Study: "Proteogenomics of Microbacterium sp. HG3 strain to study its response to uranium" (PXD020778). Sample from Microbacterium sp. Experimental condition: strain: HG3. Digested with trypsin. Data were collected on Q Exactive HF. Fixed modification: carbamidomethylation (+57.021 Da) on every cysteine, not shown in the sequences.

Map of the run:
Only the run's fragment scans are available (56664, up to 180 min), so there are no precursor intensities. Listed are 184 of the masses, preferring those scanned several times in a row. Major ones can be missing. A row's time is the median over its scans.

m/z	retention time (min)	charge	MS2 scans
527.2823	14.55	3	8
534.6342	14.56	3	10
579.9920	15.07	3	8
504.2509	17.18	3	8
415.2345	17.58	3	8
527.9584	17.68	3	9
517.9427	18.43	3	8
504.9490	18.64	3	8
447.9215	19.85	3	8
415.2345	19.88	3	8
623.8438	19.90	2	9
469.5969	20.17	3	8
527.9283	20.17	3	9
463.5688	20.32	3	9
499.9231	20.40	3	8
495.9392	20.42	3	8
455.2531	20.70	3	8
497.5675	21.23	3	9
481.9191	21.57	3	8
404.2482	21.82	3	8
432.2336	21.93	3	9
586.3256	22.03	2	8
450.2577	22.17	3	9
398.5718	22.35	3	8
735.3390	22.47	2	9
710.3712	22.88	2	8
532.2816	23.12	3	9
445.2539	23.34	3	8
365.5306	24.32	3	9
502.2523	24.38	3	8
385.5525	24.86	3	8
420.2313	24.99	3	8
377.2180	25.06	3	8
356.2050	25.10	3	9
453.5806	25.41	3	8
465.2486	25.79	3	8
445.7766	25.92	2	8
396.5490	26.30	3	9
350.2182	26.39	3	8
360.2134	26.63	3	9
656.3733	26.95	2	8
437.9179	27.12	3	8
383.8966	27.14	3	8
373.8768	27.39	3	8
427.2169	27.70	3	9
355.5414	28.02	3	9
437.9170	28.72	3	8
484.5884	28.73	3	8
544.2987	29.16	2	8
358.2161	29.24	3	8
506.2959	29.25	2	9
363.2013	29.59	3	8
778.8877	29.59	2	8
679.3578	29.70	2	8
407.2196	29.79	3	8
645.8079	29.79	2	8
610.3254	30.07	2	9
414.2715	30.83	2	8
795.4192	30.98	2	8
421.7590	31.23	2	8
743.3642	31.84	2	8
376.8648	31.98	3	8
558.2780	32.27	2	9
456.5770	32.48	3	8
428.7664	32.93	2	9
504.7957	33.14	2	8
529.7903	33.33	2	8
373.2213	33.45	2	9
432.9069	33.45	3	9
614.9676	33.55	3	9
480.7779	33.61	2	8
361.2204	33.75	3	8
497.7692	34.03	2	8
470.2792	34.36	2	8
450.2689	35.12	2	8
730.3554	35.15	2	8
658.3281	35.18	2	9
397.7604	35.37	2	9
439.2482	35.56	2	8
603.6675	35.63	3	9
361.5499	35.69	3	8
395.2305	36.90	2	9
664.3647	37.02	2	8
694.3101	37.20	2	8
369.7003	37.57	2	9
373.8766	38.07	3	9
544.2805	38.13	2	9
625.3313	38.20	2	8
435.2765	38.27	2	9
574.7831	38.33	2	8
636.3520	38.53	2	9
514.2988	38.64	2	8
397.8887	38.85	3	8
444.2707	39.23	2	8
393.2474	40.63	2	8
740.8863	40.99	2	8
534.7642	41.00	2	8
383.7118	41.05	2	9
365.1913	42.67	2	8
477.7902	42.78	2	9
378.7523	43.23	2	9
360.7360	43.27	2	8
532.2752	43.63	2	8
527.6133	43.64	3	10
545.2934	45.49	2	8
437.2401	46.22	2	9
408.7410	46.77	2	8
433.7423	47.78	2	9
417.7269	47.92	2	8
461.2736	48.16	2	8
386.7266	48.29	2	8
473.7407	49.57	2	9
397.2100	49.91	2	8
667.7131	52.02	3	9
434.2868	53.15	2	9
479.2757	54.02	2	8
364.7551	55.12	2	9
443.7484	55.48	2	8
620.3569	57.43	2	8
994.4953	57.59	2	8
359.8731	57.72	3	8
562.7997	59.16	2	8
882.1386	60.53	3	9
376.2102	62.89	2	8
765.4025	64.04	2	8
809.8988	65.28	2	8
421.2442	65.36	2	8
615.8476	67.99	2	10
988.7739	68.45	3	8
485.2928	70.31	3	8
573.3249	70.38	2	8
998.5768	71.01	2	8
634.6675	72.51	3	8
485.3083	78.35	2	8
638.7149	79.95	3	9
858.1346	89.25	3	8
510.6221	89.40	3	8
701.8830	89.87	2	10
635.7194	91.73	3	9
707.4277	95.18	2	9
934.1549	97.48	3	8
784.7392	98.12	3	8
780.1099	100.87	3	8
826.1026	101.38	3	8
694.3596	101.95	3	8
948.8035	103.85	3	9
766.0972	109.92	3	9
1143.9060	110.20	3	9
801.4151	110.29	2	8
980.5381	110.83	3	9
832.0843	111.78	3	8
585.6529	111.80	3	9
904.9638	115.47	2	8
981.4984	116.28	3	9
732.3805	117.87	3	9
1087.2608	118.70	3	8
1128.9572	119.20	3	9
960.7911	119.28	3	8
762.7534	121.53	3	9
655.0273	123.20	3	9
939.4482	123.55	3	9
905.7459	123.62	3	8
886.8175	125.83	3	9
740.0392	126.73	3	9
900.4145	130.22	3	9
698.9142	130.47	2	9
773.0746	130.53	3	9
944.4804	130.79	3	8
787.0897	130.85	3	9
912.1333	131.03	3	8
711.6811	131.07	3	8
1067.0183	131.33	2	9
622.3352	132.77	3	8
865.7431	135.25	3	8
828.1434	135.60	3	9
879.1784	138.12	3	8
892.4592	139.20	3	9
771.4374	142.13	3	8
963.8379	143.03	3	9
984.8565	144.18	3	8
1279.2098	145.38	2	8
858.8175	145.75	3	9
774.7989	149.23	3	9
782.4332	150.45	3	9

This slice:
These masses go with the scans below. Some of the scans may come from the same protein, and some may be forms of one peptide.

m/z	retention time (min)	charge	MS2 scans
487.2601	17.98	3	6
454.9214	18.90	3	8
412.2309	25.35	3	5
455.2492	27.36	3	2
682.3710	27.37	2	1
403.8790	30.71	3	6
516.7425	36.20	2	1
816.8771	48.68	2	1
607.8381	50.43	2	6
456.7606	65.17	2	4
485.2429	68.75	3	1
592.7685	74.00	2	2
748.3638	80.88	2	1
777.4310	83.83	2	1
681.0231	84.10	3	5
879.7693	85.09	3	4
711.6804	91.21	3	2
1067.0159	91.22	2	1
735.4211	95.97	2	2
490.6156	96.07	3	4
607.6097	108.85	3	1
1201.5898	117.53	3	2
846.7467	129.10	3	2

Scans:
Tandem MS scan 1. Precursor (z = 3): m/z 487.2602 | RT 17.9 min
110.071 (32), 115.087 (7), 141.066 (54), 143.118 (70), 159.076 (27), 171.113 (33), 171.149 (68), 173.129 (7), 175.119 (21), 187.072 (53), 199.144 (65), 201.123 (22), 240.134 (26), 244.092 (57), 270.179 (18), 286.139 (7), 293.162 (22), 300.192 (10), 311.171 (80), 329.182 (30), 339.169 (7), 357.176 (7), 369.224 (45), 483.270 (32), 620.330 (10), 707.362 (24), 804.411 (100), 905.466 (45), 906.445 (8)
Interpreted peaks: Imm-H at 110.07, int(GI-28) at 143.12, a2 at 159.08, int(GI) at 171.11, int(VV-28) at 171.15, int(VT-28) at 173.13, y1 at 175.12, b2 at 187.07, int(VV) at 199.14, int(VT) at 201.12, b3 at 244.09, int(GIV) at 270.18, int(DGI) at 286.14, int(VVT) at 300.19, a4 at 329.18, b4-18 at 339.17, b4 at 357.18, y3 at 369.22, y4 at 483.27, y5 at 620.33, y6 at 707.36, y7 at 804.41, y8 at 905.47
Best candidate: ADGIVVTPSHNPPR - 0.99
From: Phosphoglucomutase, alpha-D-glucose phosphate-specific (pgm, A0A4Y4BDR8, Microbacterium maritypicum)

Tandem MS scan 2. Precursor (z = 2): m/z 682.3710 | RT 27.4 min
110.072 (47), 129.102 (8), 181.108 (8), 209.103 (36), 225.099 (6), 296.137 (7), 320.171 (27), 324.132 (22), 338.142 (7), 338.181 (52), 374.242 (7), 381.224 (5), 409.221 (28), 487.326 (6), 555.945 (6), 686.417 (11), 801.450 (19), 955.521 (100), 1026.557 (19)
Interpreted peaks: Imm-H at 110.07, y1-18 at 129.10, int(HA-28) at 181.11, int(HA) at 209.10, int(SH) at 225.10, int(SHA) at 296.14, b3-18 at 320.17, b3 at 338.18, y4 at 374.24, a4 at 381.22, b4 at 409.22, y5 at 487.33, y8 at 686.42, y9 at 801.45, y11 at 955.52, y12 at 1026.56
Best candidate: LSHAPGN(+0.98)GAAIGGLK - 0.90
From: Phosphoglucomutase, alpha-D-glucose phosphate-specific (pgm, A0A4Y4BDR8, Microbacterium maritypicum)

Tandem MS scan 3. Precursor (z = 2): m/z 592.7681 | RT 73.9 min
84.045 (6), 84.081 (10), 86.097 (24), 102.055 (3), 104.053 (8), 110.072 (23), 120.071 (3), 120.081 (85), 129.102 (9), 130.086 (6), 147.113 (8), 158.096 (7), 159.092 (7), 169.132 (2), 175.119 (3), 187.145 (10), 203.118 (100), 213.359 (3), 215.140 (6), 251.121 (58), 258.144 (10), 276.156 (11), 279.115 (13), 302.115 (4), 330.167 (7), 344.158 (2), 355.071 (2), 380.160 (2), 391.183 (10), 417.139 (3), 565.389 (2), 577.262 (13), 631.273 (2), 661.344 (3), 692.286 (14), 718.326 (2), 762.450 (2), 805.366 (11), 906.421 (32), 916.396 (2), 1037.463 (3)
Interpreted peaks: Imm-E-18 at 84.05, Imm-K-17 at 84.08, Imm-L/I at 86.10, Imm-E at 102.06, Imm-M at 104.05, Imm-F at 120.08, y1-18 at 129.10, y1-17 at 130.09, y1 at 147.11, Imm-W at 159.09, int(TL-28) at 187.15, int(TL) at 215.14, a2 at 251.12, y2-18 at 258.14, y2 at 276.16, b2 at 279.12, int(DW) at 302.12, int(TLD) at 330.17, b3 at 380.16, y3 at 391.18, int(DWD) at 417.14, y4 at 577.26, y5 at 692.29, y6 at 805.37, y7 at 906.42, y8 at 1037.46
Best candidate: FMTLDWDEK - 0.99
From: Phosphoglucomutase, alpha-D-glucose phosphate-specific (pgm, A0A4Y4BDR8, Microbacterium maritypicum)

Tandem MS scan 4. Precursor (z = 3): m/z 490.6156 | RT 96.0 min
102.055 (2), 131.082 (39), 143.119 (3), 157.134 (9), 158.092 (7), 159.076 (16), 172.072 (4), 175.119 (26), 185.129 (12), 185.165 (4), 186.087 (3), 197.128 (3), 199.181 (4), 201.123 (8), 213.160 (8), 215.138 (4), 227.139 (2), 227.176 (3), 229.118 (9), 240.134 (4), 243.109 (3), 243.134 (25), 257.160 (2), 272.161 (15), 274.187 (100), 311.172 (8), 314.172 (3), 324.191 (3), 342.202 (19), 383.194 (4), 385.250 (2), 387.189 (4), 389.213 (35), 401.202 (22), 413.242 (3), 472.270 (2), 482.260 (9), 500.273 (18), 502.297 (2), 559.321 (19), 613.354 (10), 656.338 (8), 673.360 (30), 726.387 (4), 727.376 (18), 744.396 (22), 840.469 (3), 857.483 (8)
Interpreted peaks: Imm-E at 102.06, a2 at 131.08, int(AI-28) at 157.13, y1-17 at 158.09, b2 at 159.08, int(NG) at 172.07, y1 at 175.12, int(AI) at 185.13, int(VL-28) at 185.17, int(AN) at 186.09, int(LL-28) at 199.18, int(EV-28) at 201.12, int(VL) at 213.16, int(IE-28) at 215.14, int(LL) at 227.18, int(EV) at 229.12, int(ANG) at 243.11, int(IE) at 243.13, y2-17 at 257.16, b3 at 272.16, y2 at 274.19, int(AIE) at 314.17, int(IEV-18) at 324.19, int(IEV) at 342.20, b4-18 at 383.19, y3 at 389.21, b4 at 401.20, int(AIEV) at 413.24, b5-18 at 482.26, b5 at 500.27, y4 at 502.30, y5 at 559.32, b6 at 613.35, y6-17 at 656.34, y6 at 673.36, y7-18 at 726.39, y7-17 at 727.38, y7 at 744.40, y8 at 857.48
Best candidate: SAIEVLLANGIDVR - 0.99
From: Phosphoglucomutase, alpha-D-glucose phosphate-specific (pgm, A0A4Y4BDR8, Microbacterium maritypicum)

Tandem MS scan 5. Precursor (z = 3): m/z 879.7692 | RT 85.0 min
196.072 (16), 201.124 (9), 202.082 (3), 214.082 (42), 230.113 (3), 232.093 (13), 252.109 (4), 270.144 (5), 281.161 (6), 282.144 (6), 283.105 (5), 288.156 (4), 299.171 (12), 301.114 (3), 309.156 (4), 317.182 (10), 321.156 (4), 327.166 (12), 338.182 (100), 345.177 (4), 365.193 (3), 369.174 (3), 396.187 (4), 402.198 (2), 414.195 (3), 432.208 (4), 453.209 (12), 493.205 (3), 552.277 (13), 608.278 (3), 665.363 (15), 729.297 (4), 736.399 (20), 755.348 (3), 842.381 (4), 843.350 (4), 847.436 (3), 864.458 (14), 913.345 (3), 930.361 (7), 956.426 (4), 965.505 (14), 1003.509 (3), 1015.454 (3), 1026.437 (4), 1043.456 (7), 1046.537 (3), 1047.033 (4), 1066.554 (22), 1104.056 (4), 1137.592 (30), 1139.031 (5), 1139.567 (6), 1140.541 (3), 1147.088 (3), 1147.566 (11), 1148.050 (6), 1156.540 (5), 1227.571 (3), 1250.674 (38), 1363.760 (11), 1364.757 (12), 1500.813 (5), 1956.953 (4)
Interpreted peaks: int(SL) at 201.12, int(SN) at 202.08, b3-18 at 214.08, int(TQ) at 230.11, b3 at 232.09, int(NH) at 252.11, int(SSL-18) at 270.14, int(SSL) at 288.16, a4 at 317.18, y2-17 at 321.16, b4-18 at 327.17, y2 at 338.18, b4 at 345.18, int(NHI) at 365.19, int(SLSN) at 402.20, b5-18 at 414.20, b5 at 432.21, y3 at 453.21, y4 at 552.28, y5 at 665.36, y6 at 736.40, y7-17 at 847.44, y7 at 864.46, y8 at 965.51, y9 at 1066.55, y10 at 1137.59, y11 at 1250.67, y12 at 1363.76, y12 M+1 at 1364.76, y13 at 1500.81
Best candidate: GSSLSNSFNENHILATTQAIVDYR - 0.99
From: Phosphoglucomutase, alpha-D-glucose phosphate-specific (pgm, A0A4Y4BDR8, Microbacterium maritypicum)

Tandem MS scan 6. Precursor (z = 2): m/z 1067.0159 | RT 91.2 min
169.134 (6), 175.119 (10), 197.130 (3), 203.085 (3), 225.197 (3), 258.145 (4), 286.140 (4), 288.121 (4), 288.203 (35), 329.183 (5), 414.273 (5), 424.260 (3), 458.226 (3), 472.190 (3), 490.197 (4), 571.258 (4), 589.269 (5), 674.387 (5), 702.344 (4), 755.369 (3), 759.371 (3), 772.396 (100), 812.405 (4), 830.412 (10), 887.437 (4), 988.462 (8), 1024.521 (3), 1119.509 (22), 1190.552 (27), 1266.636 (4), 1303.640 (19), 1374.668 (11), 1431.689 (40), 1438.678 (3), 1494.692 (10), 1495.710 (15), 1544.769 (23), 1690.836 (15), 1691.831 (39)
Interpreted peaks: y1 at 175.12, b2 at 203.09, int(GEV) at 286.14, int(TGE) at 288.12, y2 at 288.20, b5-18 at 472.19, b5 at 490.20, b6-18 at 571.26, b6 at 589.27, b7 at 702.34, y8-17 at 755.37, b8 at 759.37, y8 at 772.40, b9-18 at 812.41, b9 at 830.41, y10 at 988.46, y11 at 1119.51, y12 at 1190.55, y13 at 1303.64, y14 at 1374.67, y15 at 1431.69, y16 at 1544.77
Best candidate: MATGEVLGALAMTDPGAGSDLR - 0.99
From: Acyl-CoA dehydrogenase family protein (PWF71_02580, A0AAJ6APV2, Microbacterium maritypicum)

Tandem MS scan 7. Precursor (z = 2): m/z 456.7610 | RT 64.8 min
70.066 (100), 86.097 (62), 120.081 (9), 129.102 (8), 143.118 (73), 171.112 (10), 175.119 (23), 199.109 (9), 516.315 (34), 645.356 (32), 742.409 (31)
Interpreted peaks: Imm-P at 70.07, Imm-L/I at 86.10, a2 at 143.12, b2 at 171.11, y1 at 175.12, y4 at 516.32, y5 at 645.36, y6 at 742.41
Best candidate: GLPEDLLR - 0.99

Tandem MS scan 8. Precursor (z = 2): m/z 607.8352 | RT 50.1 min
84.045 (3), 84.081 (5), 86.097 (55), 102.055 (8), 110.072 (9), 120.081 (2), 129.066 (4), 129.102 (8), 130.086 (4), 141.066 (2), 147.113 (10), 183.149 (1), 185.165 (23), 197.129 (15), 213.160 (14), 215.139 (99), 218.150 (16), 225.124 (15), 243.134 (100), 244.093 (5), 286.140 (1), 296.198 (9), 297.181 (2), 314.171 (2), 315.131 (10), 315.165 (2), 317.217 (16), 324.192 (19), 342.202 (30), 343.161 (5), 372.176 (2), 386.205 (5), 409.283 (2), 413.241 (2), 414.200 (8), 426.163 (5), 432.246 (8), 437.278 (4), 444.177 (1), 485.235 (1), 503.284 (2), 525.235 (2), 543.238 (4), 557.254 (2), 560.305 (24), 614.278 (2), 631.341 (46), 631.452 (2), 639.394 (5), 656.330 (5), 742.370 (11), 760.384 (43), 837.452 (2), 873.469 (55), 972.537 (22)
Interpreted peaks: Imm-E-18 at 84.05, Imm-K-17 at 84.08, Imm-L/I at 86.10, a1 at 102.06, int(AG) at 129.07, y1-18 at 129.10, y1-17 at 130.09, y1 at 147.11, int(LV-28) at 185.17, int(LV) at 213.16, a2 at 215.14, y2 at 218.15, b2-18 at 225.12, b2 at 243.13, int(GAD) at 244.09, int(ADV) at 286.14, int(LEA) at 314.17, int(AGAD) at 315.13, y3 at 317.22, b3-18 at 324.19, b3 at 342.20, int(GADV) at 343.16, int(VLEA) at 413.24, y4 at 432.25, b4-18 at 437.28, y5 at 503.28, y6 at 560.31, y7 at 631.34, y8-18 at 742.37, y8 at 760.38, y9 at 873.47, y10 at 972.54
Best candidate: ELVLEAGADVAK - 0.99

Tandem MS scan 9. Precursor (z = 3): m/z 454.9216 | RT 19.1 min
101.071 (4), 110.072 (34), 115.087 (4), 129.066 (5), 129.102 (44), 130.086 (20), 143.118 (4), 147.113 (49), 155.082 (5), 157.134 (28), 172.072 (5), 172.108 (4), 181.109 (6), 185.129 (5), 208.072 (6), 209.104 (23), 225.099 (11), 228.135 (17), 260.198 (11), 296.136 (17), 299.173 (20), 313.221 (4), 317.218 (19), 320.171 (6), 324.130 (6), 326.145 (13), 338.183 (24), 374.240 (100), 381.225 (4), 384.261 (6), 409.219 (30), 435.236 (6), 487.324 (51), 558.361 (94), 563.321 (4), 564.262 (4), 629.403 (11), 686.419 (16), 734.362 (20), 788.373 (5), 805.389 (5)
Compared with scan 2, this peptide measures about 0.98 Da lighter. Shared peaks include scan 2's b3, b4, y4, y5 and y8.
Interpreted peaks: int(GA-28) at 101.07, Imm-H at 110.07, int(GA) at 129.07, y1-18 at 129.10, y1-17 at 130.09, y1 at 147.11, int(PG) at 155.08, int(AI-28) at 157.13, int(GN) at 172.07, int(HA-28) at 181.11, int(AI) at 185.13, int(HA) at 209.10, int(SH) at 225.10, int(IGG) at 228.14, y2 at 260.20, int(SHA) at 296.14, int(AIGG) at 299.17, y3 at 317.22, b3-18 at 320.17, int(PGNG) at 326.15, b3 at 338.18, y4 at 374.24, a4 at 381.23, b4 at 409.22, y5 at 487.32, y6 at 558.36, y7 at 629.40, y8 at 686.42, b8 at 734.36, b9-17 at 788.37, b9 at 805.39
Best candidate: LSHAPGNGAAIGGLK - 0.99
From: Phosphoglucomutase, alpha-D-glucose phosphate-specific (pgm, A0A4Y4BDR8, Microbacterium maritypicum)

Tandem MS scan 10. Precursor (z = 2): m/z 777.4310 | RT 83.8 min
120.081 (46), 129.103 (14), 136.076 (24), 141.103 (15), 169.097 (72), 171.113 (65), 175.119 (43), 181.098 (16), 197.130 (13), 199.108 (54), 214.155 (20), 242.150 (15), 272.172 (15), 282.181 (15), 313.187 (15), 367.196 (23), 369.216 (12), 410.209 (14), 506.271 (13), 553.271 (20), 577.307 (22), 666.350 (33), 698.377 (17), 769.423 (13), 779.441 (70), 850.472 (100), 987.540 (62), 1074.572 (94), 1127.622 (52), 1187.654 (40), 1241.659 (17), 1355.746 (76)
Interpreted peaks: Imm-Y at 136.08, int(PA-28) at 141.10, int(PA) at 169.10, a2 at 171.11, y1 at 175.12, b2-18 at 181.10, b2 at 199.11, int(PAL) at 282.18, b4 at 367.20, int(PALS) at 369.22, int(PALSH) at 506.27, y4 at 553.27, int(PALSHA) at 577.31, y5 at 666.35, y6 at 779.44, y7 at 850.47, y8 at 987.54, y9 at 1074.57, y10 at 1187.65, y11-17 at 1241.66, y12 at 1355.75
Best candidate: PTPALSHAILTYNR - 0.99
From: Phosphoglucomutase, alpha-D-glucose phosphate-specific (pgm, A0A4Y4BDR8, Microbacterium maritypicum)

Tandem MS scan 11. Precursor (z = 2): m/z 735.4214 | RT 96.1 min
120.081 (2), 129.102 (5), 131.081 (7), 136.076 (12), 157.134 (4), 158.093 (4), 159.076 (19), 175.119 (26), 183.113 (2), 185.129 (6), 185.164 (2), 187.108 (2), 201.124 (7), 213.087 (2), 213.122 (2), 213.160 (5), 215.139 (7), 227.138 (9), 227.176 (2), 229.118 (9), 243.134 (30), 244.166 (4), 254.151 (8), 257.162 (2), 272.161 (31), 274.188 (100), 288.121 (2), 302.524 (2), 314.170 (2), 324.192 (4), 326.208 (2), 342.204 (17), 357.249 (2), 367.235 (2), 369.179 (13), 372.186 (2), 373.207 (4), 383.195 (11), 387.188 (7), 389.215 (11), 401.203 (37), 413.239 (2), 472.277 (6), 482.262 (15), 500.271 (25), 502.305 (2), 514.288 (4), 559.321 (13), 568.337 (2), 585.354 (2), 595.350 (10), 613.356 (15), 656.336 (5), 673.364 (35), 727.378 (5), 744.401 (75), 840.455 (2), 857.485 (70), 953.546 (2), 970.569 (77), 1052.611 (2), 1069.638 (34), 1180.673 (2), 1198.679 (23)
Same neutral mass as scan 4, at another charge and at about the same time. Shared peaks include that scan's b6, y1, y2, y3, y5, y6, y7 and y8.
Interpreted peaks: a2 at 131.08, int(AI-28) at 157.13, y1-17 at 158.09, b2 at 159.08, y1 at 175.12, int(AI) at 185.13, int(VL-28) at 185.16, int(EV-28) at 201.12, int(VL) at 213.16, int(IE-28) at 215.14, int(LL) at 227.18, int(EV) at 229.12, int(IE) at 243.13, a3 at 244.17, b3-18 at 254.15, y2-17 at 257.16, b3 at 272.16, y2 at 274.19, int(AIE) at 314.17, int(IEV-18) at 324.19, int(IEV) at 342.20, y3-17 at 372.19, a4 at 373.21, b4-18 at 383.20, y3 at 389.22, b4 at 401.20, int(AIEV) at 413.24, a5 at 472.28, b5-18 at 482.26, b5 at 500.27, y5 at 559.32, b6-18 at 595.35, b6 at 613.36, y6-17 at 656.34, y6 at 673.36, y7-17 at 727.38, y7 at 744.40, y8-17 at 840.46, y8 at 857.49, y9-17 at 953.55, y9 at 970.57, y10-17 at 1052.61, y10 at 1069.64, y11-18 at 1180.67, y11 at 1198.68
Best candidate: SAIEVLLANGIDVR - 0.99
From: Phosphoglucomutase, alpha-D-glucose phosphate-specific (pgm, A0A4Y4BDR8, Microbacterium maritypicum)

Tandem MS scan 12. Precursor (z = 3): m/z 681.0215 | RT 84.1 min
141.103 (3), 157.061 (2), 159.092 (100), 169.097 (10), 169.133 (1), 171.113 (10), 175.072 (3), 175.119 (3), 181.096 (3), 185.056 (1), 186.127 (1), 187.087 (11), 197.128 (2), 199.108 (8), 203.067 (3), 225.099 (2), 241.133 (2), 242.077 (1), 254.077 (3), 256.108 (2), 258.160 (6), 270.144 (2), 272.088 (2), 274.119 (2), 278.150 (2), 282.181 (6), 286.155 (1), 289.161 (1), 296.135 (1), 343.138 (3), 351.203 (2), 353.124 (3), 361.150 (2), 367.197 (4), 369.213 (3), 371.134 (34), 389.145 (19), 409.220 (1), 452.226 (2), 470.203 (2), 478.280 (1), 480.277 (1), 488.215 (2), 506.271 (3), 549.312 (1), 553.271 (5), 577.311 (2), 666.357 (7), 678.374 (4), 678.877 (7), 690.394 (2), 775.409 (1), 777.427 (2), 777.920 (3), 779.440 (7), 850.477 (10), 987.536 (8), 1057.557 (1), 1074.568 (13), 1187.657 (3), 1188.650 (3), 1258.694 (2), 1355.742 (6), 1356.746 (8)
Compared with scan 10, the neutral mass is about 487.20 Da heavier. Recurring here: scan 10's y4, y5, y6, y7, y8, y9, y10 and y12.
Interpreted peaks: int(PA-28) at 141.10, Imm-W at 159.09, int(PA) at 169.10, int(VP-28) at 169.13, int(PT-28) at 171.11, a2 at 175.07, y1 at 175.12, int(PT-18) at 181.10, b2-18 at 185.06, int(VP) at 197.13, int(PT) at 199.11, b2 at 203.07, int(SH) at 225.10, int(SW-18) at 256.11, int(WV-28) at 258.16, int(TPA) at 270.14, int(SW) at 274.12, int(PAL) at 282.18, int(WV) at 286.16, y2 at 289.16, int(SHA) at 296.14, a3 at 361.15, int(PTPA) at 367.20, int(PALS) at 369.21, b3-18 at 371.13, b3 at 389.15, int(ALSH) at 409.22, y3 at 452.23, b4-18 at 470.20, b4 at 488.22, int(PALSH) at 506.27, y4 at 553.27, int(PALSHA) at 577.31, y5 at 666.36, y12^2+ at 678.37, y12^2+ M+1 at 678.88, y14^2+ at 777.43, y6 at 779.44, y7 at 850.48, y8 at 987.54, y9 at 1074.57, y10 at 1187.66, y10 M+1 at 1188.65, y11 at 1258.69, y12 at 1355.74, y12 M+1 at 1356.75
Best candidate: DSWVPTPALSHAILTYNR - 0.99
From: Phosphoglucomutase, alpha-D-glucose phosphate-specific (pgm, A0A4Y4BDR8, Microbacterium maritypicum)

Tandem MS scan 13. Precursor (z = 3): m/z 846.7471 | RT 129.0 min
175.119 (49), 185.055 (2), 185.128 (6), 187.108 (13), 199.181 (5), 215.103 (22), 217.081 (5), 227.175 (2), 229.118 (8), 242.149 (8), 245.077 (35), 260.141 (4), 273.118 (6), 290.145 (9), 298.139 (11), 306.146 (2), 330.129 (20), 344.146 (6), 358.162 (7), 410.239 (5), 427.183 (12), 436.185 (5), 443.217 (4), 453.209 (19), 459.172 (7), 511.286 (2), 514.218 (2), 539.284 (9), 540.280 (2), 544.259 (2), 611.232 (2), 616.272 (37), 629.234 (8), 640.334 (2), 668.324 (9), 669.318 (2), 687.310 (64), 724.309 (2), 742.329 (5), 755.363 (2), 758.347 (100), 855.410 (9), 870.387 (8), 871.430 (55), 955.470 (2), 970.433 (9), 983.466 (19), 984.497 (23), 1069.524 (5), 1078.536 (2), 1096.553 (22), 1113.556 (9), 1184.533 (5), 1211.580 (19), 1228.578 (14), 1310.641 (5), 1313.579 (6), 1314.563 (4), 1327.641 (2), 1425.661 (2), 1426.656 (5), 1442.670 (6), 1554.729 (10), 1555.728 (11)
Interpreted peaks: y1 at 175.12, int(IA) at 185.13, int(DV-28) at 187.11, int(LI-28) at 199.18, int(DV) at 215.10, int(ES) at 217.08, int(LI) at 227.18, int(DL) at 229.12, b3 at 242.15, int(DE) at 245.08, y2-17 at 273.12, y2 at 290.15, int(PAE) at 298.14, int(AAY) at 306.15, int(AEE) at 330.13, int(VDE) at 344.15, int(DEL) at 358.16, b5 at 410.24, int(PAEE) at 427.18, y3-17 at 436.19, y3 at 453.21, int(DVDE) at 459.17, a6 at 511.29, int(PAEES) at 514.22, b6 at 539.28, y4 at 616.27, a7 at 640.33, b7 at 668.32, y5 at 687.31, b8 at 755.36, y6 at 758.35, b9 at 870.39, y7 at 871.43, a10 at 955.47, b10 at 983.47, b11-18 at 1078.54, b11 at 1096.55, y9 at 1113.56, b12 at 1211.58, y10 at 1228.58, b13 at 1310.64, y11 at 1327.64, b14 at 1425.66, y12 at 1442.67, b15 at 1554.73, b15 M+1 at 1555.73
Best candidate: AGLPAEESDLIDVDELIAAYYDR - 0.95
From: Phosphoglucomutase, alpha-D-glucose phosphate-specific (pgm, A0A4Y4BDR8, Microbacterium maritypicum)

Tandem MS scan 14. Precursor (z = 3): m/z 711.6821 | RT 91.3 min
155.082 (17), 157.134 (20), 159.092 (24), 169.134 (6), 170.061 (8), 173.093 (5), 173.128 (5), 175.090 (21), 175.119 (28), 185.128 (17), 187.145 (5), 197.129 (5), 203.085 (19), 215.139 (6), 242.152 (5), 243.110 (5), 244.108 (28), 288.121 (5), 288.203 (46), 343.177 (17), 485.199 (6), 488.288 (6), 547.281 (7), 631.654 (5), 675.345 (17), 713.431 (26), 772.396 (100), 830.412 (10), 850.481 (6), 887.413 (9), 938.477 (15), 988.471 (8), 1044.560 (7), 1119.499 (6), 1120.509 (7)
Same neutral mass as scan 6, at another charge and at about the same time. Recurring here: that scan's b2, b9, y1, y2, y8, y10 and y11.
Interpreted peaks: int(PG) at 155.08, int(AL-28) at 157.13, int(AT) at 173.09, a2 at 175.09, y1 at 175.12, int(AL) at 185.13, b2 at 203.09, int(LGA) at 242.15, int(TGE) at 288.12, y2 at 288.20, int(PGAGSD) at 485.20, y5 at 547.28, y7 at 675.35, y8 at 772.40, b9 at 830.41, y9 at 887.41, y10 at 988.47, y11 at 1119.50, y11 M+1 at 1120.51
Best candidate: MATGEVLGALAMTDPGAGSDLR - 0.90
From: Acyl-CoA dehydrogenase family protein (PWF71_02580, A0AAJ6APV2, Microbacterium maritypicum)

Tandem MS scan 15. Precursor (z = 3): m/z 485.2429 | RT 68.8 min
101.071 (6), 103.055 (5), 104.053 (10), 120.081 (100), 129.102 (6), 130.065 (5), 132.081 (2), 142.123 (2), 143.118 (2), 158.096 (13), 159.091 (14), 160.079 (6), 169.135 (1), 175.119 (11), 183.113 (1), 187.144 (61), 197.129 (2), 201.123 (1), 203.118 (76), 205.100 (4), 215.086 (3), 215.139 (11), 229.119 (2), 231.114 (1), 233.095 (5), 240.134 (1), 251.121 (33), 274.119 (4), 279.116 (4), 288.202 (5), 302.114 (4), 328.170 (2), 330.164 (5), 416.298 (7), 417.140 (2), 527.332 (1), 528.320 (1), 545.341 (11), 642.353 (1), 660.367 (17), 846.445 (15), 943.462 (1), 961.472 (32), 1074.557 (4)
Compared with scan 3, the neutral mass is about 269.19 Da heavier. The peaks in common include that scan's b2. Shifted by that mass: scan 3's y1 to 416.30 (y3 here), y2 to 545.34 (y4 here), y3 to 660.37 (y5 here), y4 to 846.45 (y6 here), y5 to 961.47 (y7 here).
Interpreted peaks: Imm-M at 104.05, Imm-F at 120.08, Imm-W at 159.09, y1 at 175.12, int(TL-28) at 187.14, int(TL-18) at 197.13, int(LD-28) at 201.12, int(MT-28) at 205.10, int(MT-18) at 215.09, int(TL) at 215.14, int(LD) at 229.12, int(MT) at 233.10, a2 at 251.12, int(DW-28) at 274.12, b2 at 279.12, y2 at 288.20, int(DW) at 302.11, int(TLD) at 330.16, y3 at 416.30, int(DWD) at 417.14, y4-18 at 527.33, y4 at 545.34, y5-18 at 642.35, y5 at 660.37, y6 at 846.45, y7-18 at 943.46, y7 at 961.47, y8 at 1074.56
Best candidate: FMTLDWDEKIR - 0.99
From: Phosphoglucomutase, alpha-D-glucose phosphate-specific (pgm, A0A4Y4BDR8, Microbacterium maritypicum)

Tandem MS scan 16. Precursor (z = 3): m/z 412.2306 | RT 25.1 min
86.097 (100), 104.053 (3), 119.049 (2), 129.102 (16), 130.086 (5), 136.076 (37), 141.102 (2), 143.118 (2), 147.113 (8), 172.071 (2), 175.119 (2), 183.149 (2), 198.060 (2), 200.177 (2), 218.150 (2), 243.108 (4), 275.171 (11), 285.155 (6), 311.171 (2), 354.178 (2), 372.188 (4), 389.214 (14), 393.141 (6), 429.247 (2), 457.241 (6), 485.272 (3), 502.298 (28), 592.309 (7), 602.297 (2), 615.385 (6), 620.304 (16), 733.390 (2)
Interpreted peaks: Imm-L/I at 86.10, y1-18 at 129.10, y1-17 at 130.09, Imm-Y at 136.08, y1 at 147.11, int(NG) at 172.07, a2 at 200.18, y2 at 218.15, int(NGA) at 243.11, y3 at 275.17, int(LNG) at 285.16, y4-17 at 372.19, y4 at 389.21, int(DGGY) at 393.14, a5 at 429.25, b5 at 457.24, y5-17 at 485.27, y5 at 502.30, a6 at 592.31, b6-18 at 602.30, y6 at 615.39, b6 at 620.30, b7 at 733.39
Best candidate: KVDGGYILNGAK - 0.99
From: Acyl-CoA dehydrogenase family protein (PWF71_02580, A0AAJ6APV2, Microbacterium maritypicum)

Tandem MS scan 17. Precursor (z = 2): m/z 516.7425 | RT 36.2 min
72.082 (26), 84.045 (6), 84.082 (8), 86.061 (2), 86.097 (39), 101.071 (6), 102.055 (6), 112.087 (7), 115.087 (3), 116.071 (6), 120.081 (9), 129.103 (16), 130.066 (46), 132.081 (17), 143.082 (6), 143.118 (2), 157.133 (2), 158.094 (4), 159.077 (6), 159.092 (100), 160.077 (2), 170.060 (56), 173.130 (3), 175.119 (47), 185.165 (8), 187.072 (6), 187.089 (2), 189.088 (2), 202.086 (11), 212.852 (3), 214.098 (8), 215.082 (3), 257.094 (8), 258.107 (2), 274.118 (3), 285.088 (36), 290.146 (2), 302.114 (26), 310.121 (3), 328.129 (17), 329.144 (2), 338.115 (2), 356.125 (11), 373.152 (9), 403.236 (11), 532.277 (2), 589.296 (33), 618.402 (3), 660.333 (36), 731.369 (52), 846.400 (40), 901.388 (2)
Interpreted peaks: Imm-E-18 at 84.05, Imm-L/I at 86.10, Imm-E at 102.06, Imm-R-17 at 112.09, int(AA-28) at 115.09, int(AA) at 143.08, y1-17 at 158.09, int(DA-28) at 159.08, Imm-W at 159.09, y1 at 175.12, int(DA) at 187.07, int(DAA) at 258.11, a2 at 274.12, y2 at 290.15, b2 at 302.11, int(AAGE) at 329.14, b3 at 373.15, y3 at 403.24, y4 at 532.28, y5 at 589.30, y6 at 660.33, y7 at 731.37, y8 at 846.40
Best candidate: WDAAGEIDR - 0.99
From: Acyl-CoA dehydrogenase family protein (PWF71_02580, A0AAJ6APV2, Microbacterium maritypicum)

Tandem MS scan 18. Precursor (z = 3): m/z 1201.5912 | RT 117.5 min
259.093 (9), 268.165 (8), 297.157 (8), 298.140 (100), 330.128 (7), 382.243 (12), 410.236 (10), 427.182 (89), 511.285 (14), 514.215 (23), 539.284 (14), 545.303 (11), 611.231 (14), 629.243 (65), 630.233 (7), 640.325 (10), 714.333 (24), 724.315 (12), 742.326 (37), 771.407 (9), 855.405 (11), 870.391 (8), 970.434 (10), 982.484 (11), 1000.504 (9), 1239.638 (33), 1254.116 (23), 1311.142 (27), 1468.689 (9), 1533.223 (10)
Compared with scan 13, the neutral mass is about 1064.53 Da heavier. The peaks in common include scan 13's b5, b6 and b9. Moved by the same mass: that scan's y1 to 1239.64 (y11 here).
Interpreted peaks: int(GLP) at 268.17, int(PAE) at 298.14, int(AEE) at 330.13, a5 at 382.24, b5 at 410.24, int(PAEE) at 427.18, a6 at 511.29, int(PAEES) at 514.22, b6 at 539.28, y5 at 545.30, int(PAEESD) at 629.24, y7 at 771.41, b9 at 870.39, y9 at 982.48, y11 at 1239.64, y22^2+ at 1254.12, b24^2+ at 1311.14
Best candidate: AGLPAEESDLIDVDELIAAYYDRTPNPEVAAER - 0.90
From: Phosphoglucomutase, alpha-D-glucose phosphate-specific (pgm, A0A4Y4BDR8, Microbacterium maritypicum)

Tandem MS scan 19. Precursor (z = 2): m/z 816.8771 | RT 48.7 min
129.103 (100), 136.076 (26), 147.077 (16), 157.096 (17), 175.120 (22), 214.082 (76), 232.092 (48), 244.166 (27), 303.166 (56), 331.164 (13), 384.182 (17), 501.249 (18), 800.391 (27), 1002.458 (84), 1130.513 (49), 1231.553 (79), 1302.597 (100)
Interpreted peaks: int(GV-28) at 129.10, Imm-Y at 136.08, a2 at 147.08, int(GV) at 157.10, y1 at 175.12, b3-18 at 214.08, b3 at 232.09, a4 at 303.17, b4 at 331.16, b5-18 at 384.18, y3 at 501.25, y6 at 800.39, y8 at 1002.46, y9 at 1130.51, y10 at 1231.55, y11 at 1302.60
Best candidate: SSGVATQSDLADYYR - 0.99
From: Winged helix DNA-binding domain-containing protein (NMQ05_12155, A0ACD4B2U4, Microbacterium maritypicum)

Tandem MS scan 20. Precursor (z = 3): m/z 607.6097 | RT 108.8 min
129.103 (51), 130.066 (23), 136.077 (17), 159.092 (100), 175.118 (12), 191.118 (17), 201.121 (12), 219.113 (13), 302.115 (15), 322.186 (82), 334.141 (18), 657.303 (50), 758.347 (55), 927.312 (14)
Interpreted peaks: Imm-Y at 136.08, Imm-W at 159.09, y1 at 175.12, a2 at 191.12, b2 at 219.11, int(DW) at 302.12, y2 at 322.19, b3 at 334.14, y5 at 657.30, y6 at 758.35
Best candidate: FADIDWDSLTGYDFR - 0.90
From: Phosphoglucomutase, alpha-D-glucose phosphate-specific (pgm, A0A4Y4BDR8, Microbacterium maritypicum)

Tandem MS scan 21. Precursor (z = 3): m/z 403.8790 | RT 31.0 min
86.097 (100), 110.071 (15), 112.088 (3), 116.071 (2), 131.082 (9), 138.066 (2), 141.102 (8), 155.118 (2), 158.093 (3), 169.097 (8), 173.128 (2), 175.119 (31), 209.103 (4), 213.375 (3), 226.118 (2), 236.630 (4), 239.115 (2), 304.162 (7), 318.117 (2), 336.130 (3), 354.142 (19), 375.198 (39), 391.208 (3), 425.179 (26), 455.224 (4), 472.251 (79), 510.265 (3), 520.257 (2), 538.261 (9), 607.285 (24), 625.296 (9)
Interpreted peaks: Imm-L/I at 86.10, Imm-H at 110.07, Imm-R-17 at 112.09, int(PA-28) at 141.10, y1-17 at 158.09, int(PA) at 169.10, y1 at 175.12, int(HA) at 209.10, y4^2+ at 236.63, int(TH) at 239.12, y2 at 304.16, b3-18 at 336.13, b3 at 354.14, y3 at 375.20, b4 at 425.18, y4-17 at 455.22, y4 at 472.25, a5 at 510.27, b5-18 at 520.26, b5 at 538.26, b6-18 at 607.29, b6 at 625.30
Best candidate: DTHALSLPAER - 0.99
From: Phosphoglucomutase, alpha-D-glucose phosphate-specific (pgm, A0A4Y4BDR8, Microbacterium maritypicum)

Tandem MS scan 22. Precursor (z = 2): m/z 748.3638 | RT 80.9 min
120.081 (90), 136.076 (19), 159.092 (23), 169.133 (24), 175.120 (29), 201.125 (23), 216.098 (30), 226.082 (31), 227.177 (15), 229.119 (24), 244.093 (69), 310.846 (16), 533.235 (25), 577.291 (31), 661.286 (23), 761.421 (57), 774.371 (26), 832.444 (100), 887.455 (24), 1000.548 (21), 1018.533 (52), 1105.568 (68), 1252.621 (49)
Interpreted peaks: Imm-F at 120.08, Imm-W at 159.09, y1 at 175.12, a2 at 216.10, b2-18 at 226.08, b2 at 244.09, y5 at 577.29, y7 at 761.42, y8 at 832.44, y9 at 1018.53, y10 at 1105.57, y11 at 1252.62
Best candidate: NEFSWAAIAETTR - 0.99
From: D-inositol 3-phosphate glycosyltransferase (glgA, A0AAD3X532, Microbacterium maritypicum)

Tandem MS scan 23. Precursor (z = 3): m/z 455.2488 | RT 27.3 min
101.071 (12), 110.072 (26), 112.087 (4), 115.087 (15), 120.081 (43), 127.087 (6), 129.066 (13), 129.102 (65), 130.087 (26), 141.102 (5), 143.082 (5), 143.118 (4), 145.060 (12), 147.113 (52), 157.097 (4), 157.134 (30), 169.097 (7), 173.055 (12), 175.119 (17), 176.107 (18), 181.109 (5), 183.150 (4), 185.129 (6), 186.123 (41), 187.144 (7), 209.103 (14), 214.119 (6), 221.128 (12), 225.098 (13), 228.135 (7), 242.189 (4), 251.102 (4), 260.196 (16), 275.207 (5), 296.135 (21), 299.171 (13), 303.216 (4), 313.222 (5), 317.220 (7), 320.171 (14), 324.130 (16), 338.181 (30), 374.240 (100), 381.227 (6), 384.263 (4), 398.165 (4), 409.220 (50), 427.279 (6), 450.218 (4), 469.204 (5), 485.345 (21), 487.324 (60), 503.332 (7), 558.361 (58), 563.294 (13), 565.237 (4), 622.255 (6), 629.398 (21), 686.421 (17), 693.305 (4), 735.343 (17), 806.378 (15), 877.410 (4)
The same neutral mass as scan 2, in a different charge state and at about the same time. Shared peaks include that scan's b3, b4, y4, y5 and y8.
Interpreted peaks: int(GA-28) at 101.07, Imm-H at 110.07, int(AA-28) at 115.09, int(GA) at 129.07, y1-18 at 129.10, y1-17 at 130.09, int(AP-28) at 141.10, int(AA) at 143.08, int(GN(+0.98)-28) at 145.06, y1 at 147.11, int(AI-28) at 157.13, int(AP) at 169.10, int(GN(+0.98)) at 173.06, int(HA-28) at 181.11, int(AI) at 185.13, int(HA) at 209.10, int(SH) at 225.10, int(IGG) at 228.14, y2 at 260.20, int(SHA) at 296.14, int(AIGG) at 299.17, y3 at 317.22, b3-18 at 320.17, b3 at 338.18, y4 at 374.24, a4 at 381.23, int(PGN(+0.98)GA) at 398.17, b4 at 409.22, int(PGN(+0.98)GAA) at 469.20, y5 at 487.32, y6 at 558.36, b6 at 563.29, y7 at 629.40, y8 at 686.42, b8 at 735.34, b9 at 806.38, b10 at 877.41
Best candidate: LSHAPGN(+0.98)GAAIGGLK - 0.98
From: Phosphoglucomutase, alpha-D-glucose phosphate-specific (pgm, A0A4Y4BDR8, Microbacterium maritypicum)

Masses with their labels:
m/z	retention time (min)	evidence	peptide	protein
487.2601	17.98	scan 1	ADGIVVTPSHNPPR	pgm
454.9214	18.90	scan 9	LSHAPGNGAAIGGLK	pgm
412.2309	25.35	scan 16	KVDGGYILNGAK	Acyl-CoA dehydrogenase family protein (A0AAJ6APV2)
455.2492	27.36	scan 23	LSHAPGN(+0.98)GAAIGGLK	pgm
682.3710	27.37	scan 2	LSHAPGN(+0.98)GAAIGGLK	pgm
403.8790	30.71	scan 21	DTHALSLPAER	pgm
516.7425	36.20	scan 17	WDAAGEIDR	Acyl-CoA dehydrogenase family protein (A0AAJ6APV2)
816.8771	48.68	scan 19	SSGVATQSDLADYYR	Winged helix DNA-binding domain-containing protein (A0ACD4B2U4)
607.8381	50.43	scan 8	ELVLEAGADVAK	-
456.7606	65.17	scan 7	GLPEDLLR	-
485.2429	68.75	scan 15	FMTLDWDEKIR	pgm
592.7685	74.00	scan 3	FMTLDWDEK	pgm
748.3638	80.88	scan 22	NEFSWAAIAETTR	glgA
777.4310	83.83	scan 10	PTPALSHAILTYNR	pgm
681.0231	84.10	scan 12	DSWVPTPALSHAILTYNR	pgm
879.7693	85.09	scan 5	GSSLSNSFNENHILATTQAIVDYR	pgm
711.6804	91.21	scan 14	MATGEVLGALAMTDPGAGSDLR	Acyl-CoA dehydrogenase family protein (A0AAJ6APV2)
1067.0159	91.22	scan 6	MATGEVLGALAMTDPGAGSDLR	Acyl-CoA dehydrogenase family protein (A0AAJ6APV2)
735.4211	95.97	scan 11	SAIEVLLANGIDVR	pgm
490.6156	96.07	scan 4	SAIEVLLANGIDVR	pgm
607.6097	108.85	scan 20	FADIDWDSLTGYDFR	pgm
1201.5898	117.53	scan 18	AGLPAEESDLIDVDELIAAYYDRTPNPEVAAER	pgm
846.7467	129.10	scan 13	AGLPAEESDLIDVDELIAAYYDR	pgm

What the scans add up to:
- Scans 1, 2, 3, 4, 5, 9, 10, 11, 12, 13, 15, 18, 20, 21 and 23: 12 peptides of Phosphoglucomutase, alpha-D-glucose phosphate-specific (pgm, A0A4Y4BDR8, Microbacterium maritypicum). These scans cover residues 5-37, 47-70, 84-108, 113-130, 140-153, 195-209, 269-279 and 484-498 of its 547 residues.
- Scans 6, 14, 16 and 17: 3 peptides of Acyl-CoA dehydrogenase family protein (PWF71_02580, A0AAJ6APV2, Microbacterium maritypicum). These scans cover residues 33-41, 119-140 and 148-159 of its 387 residues.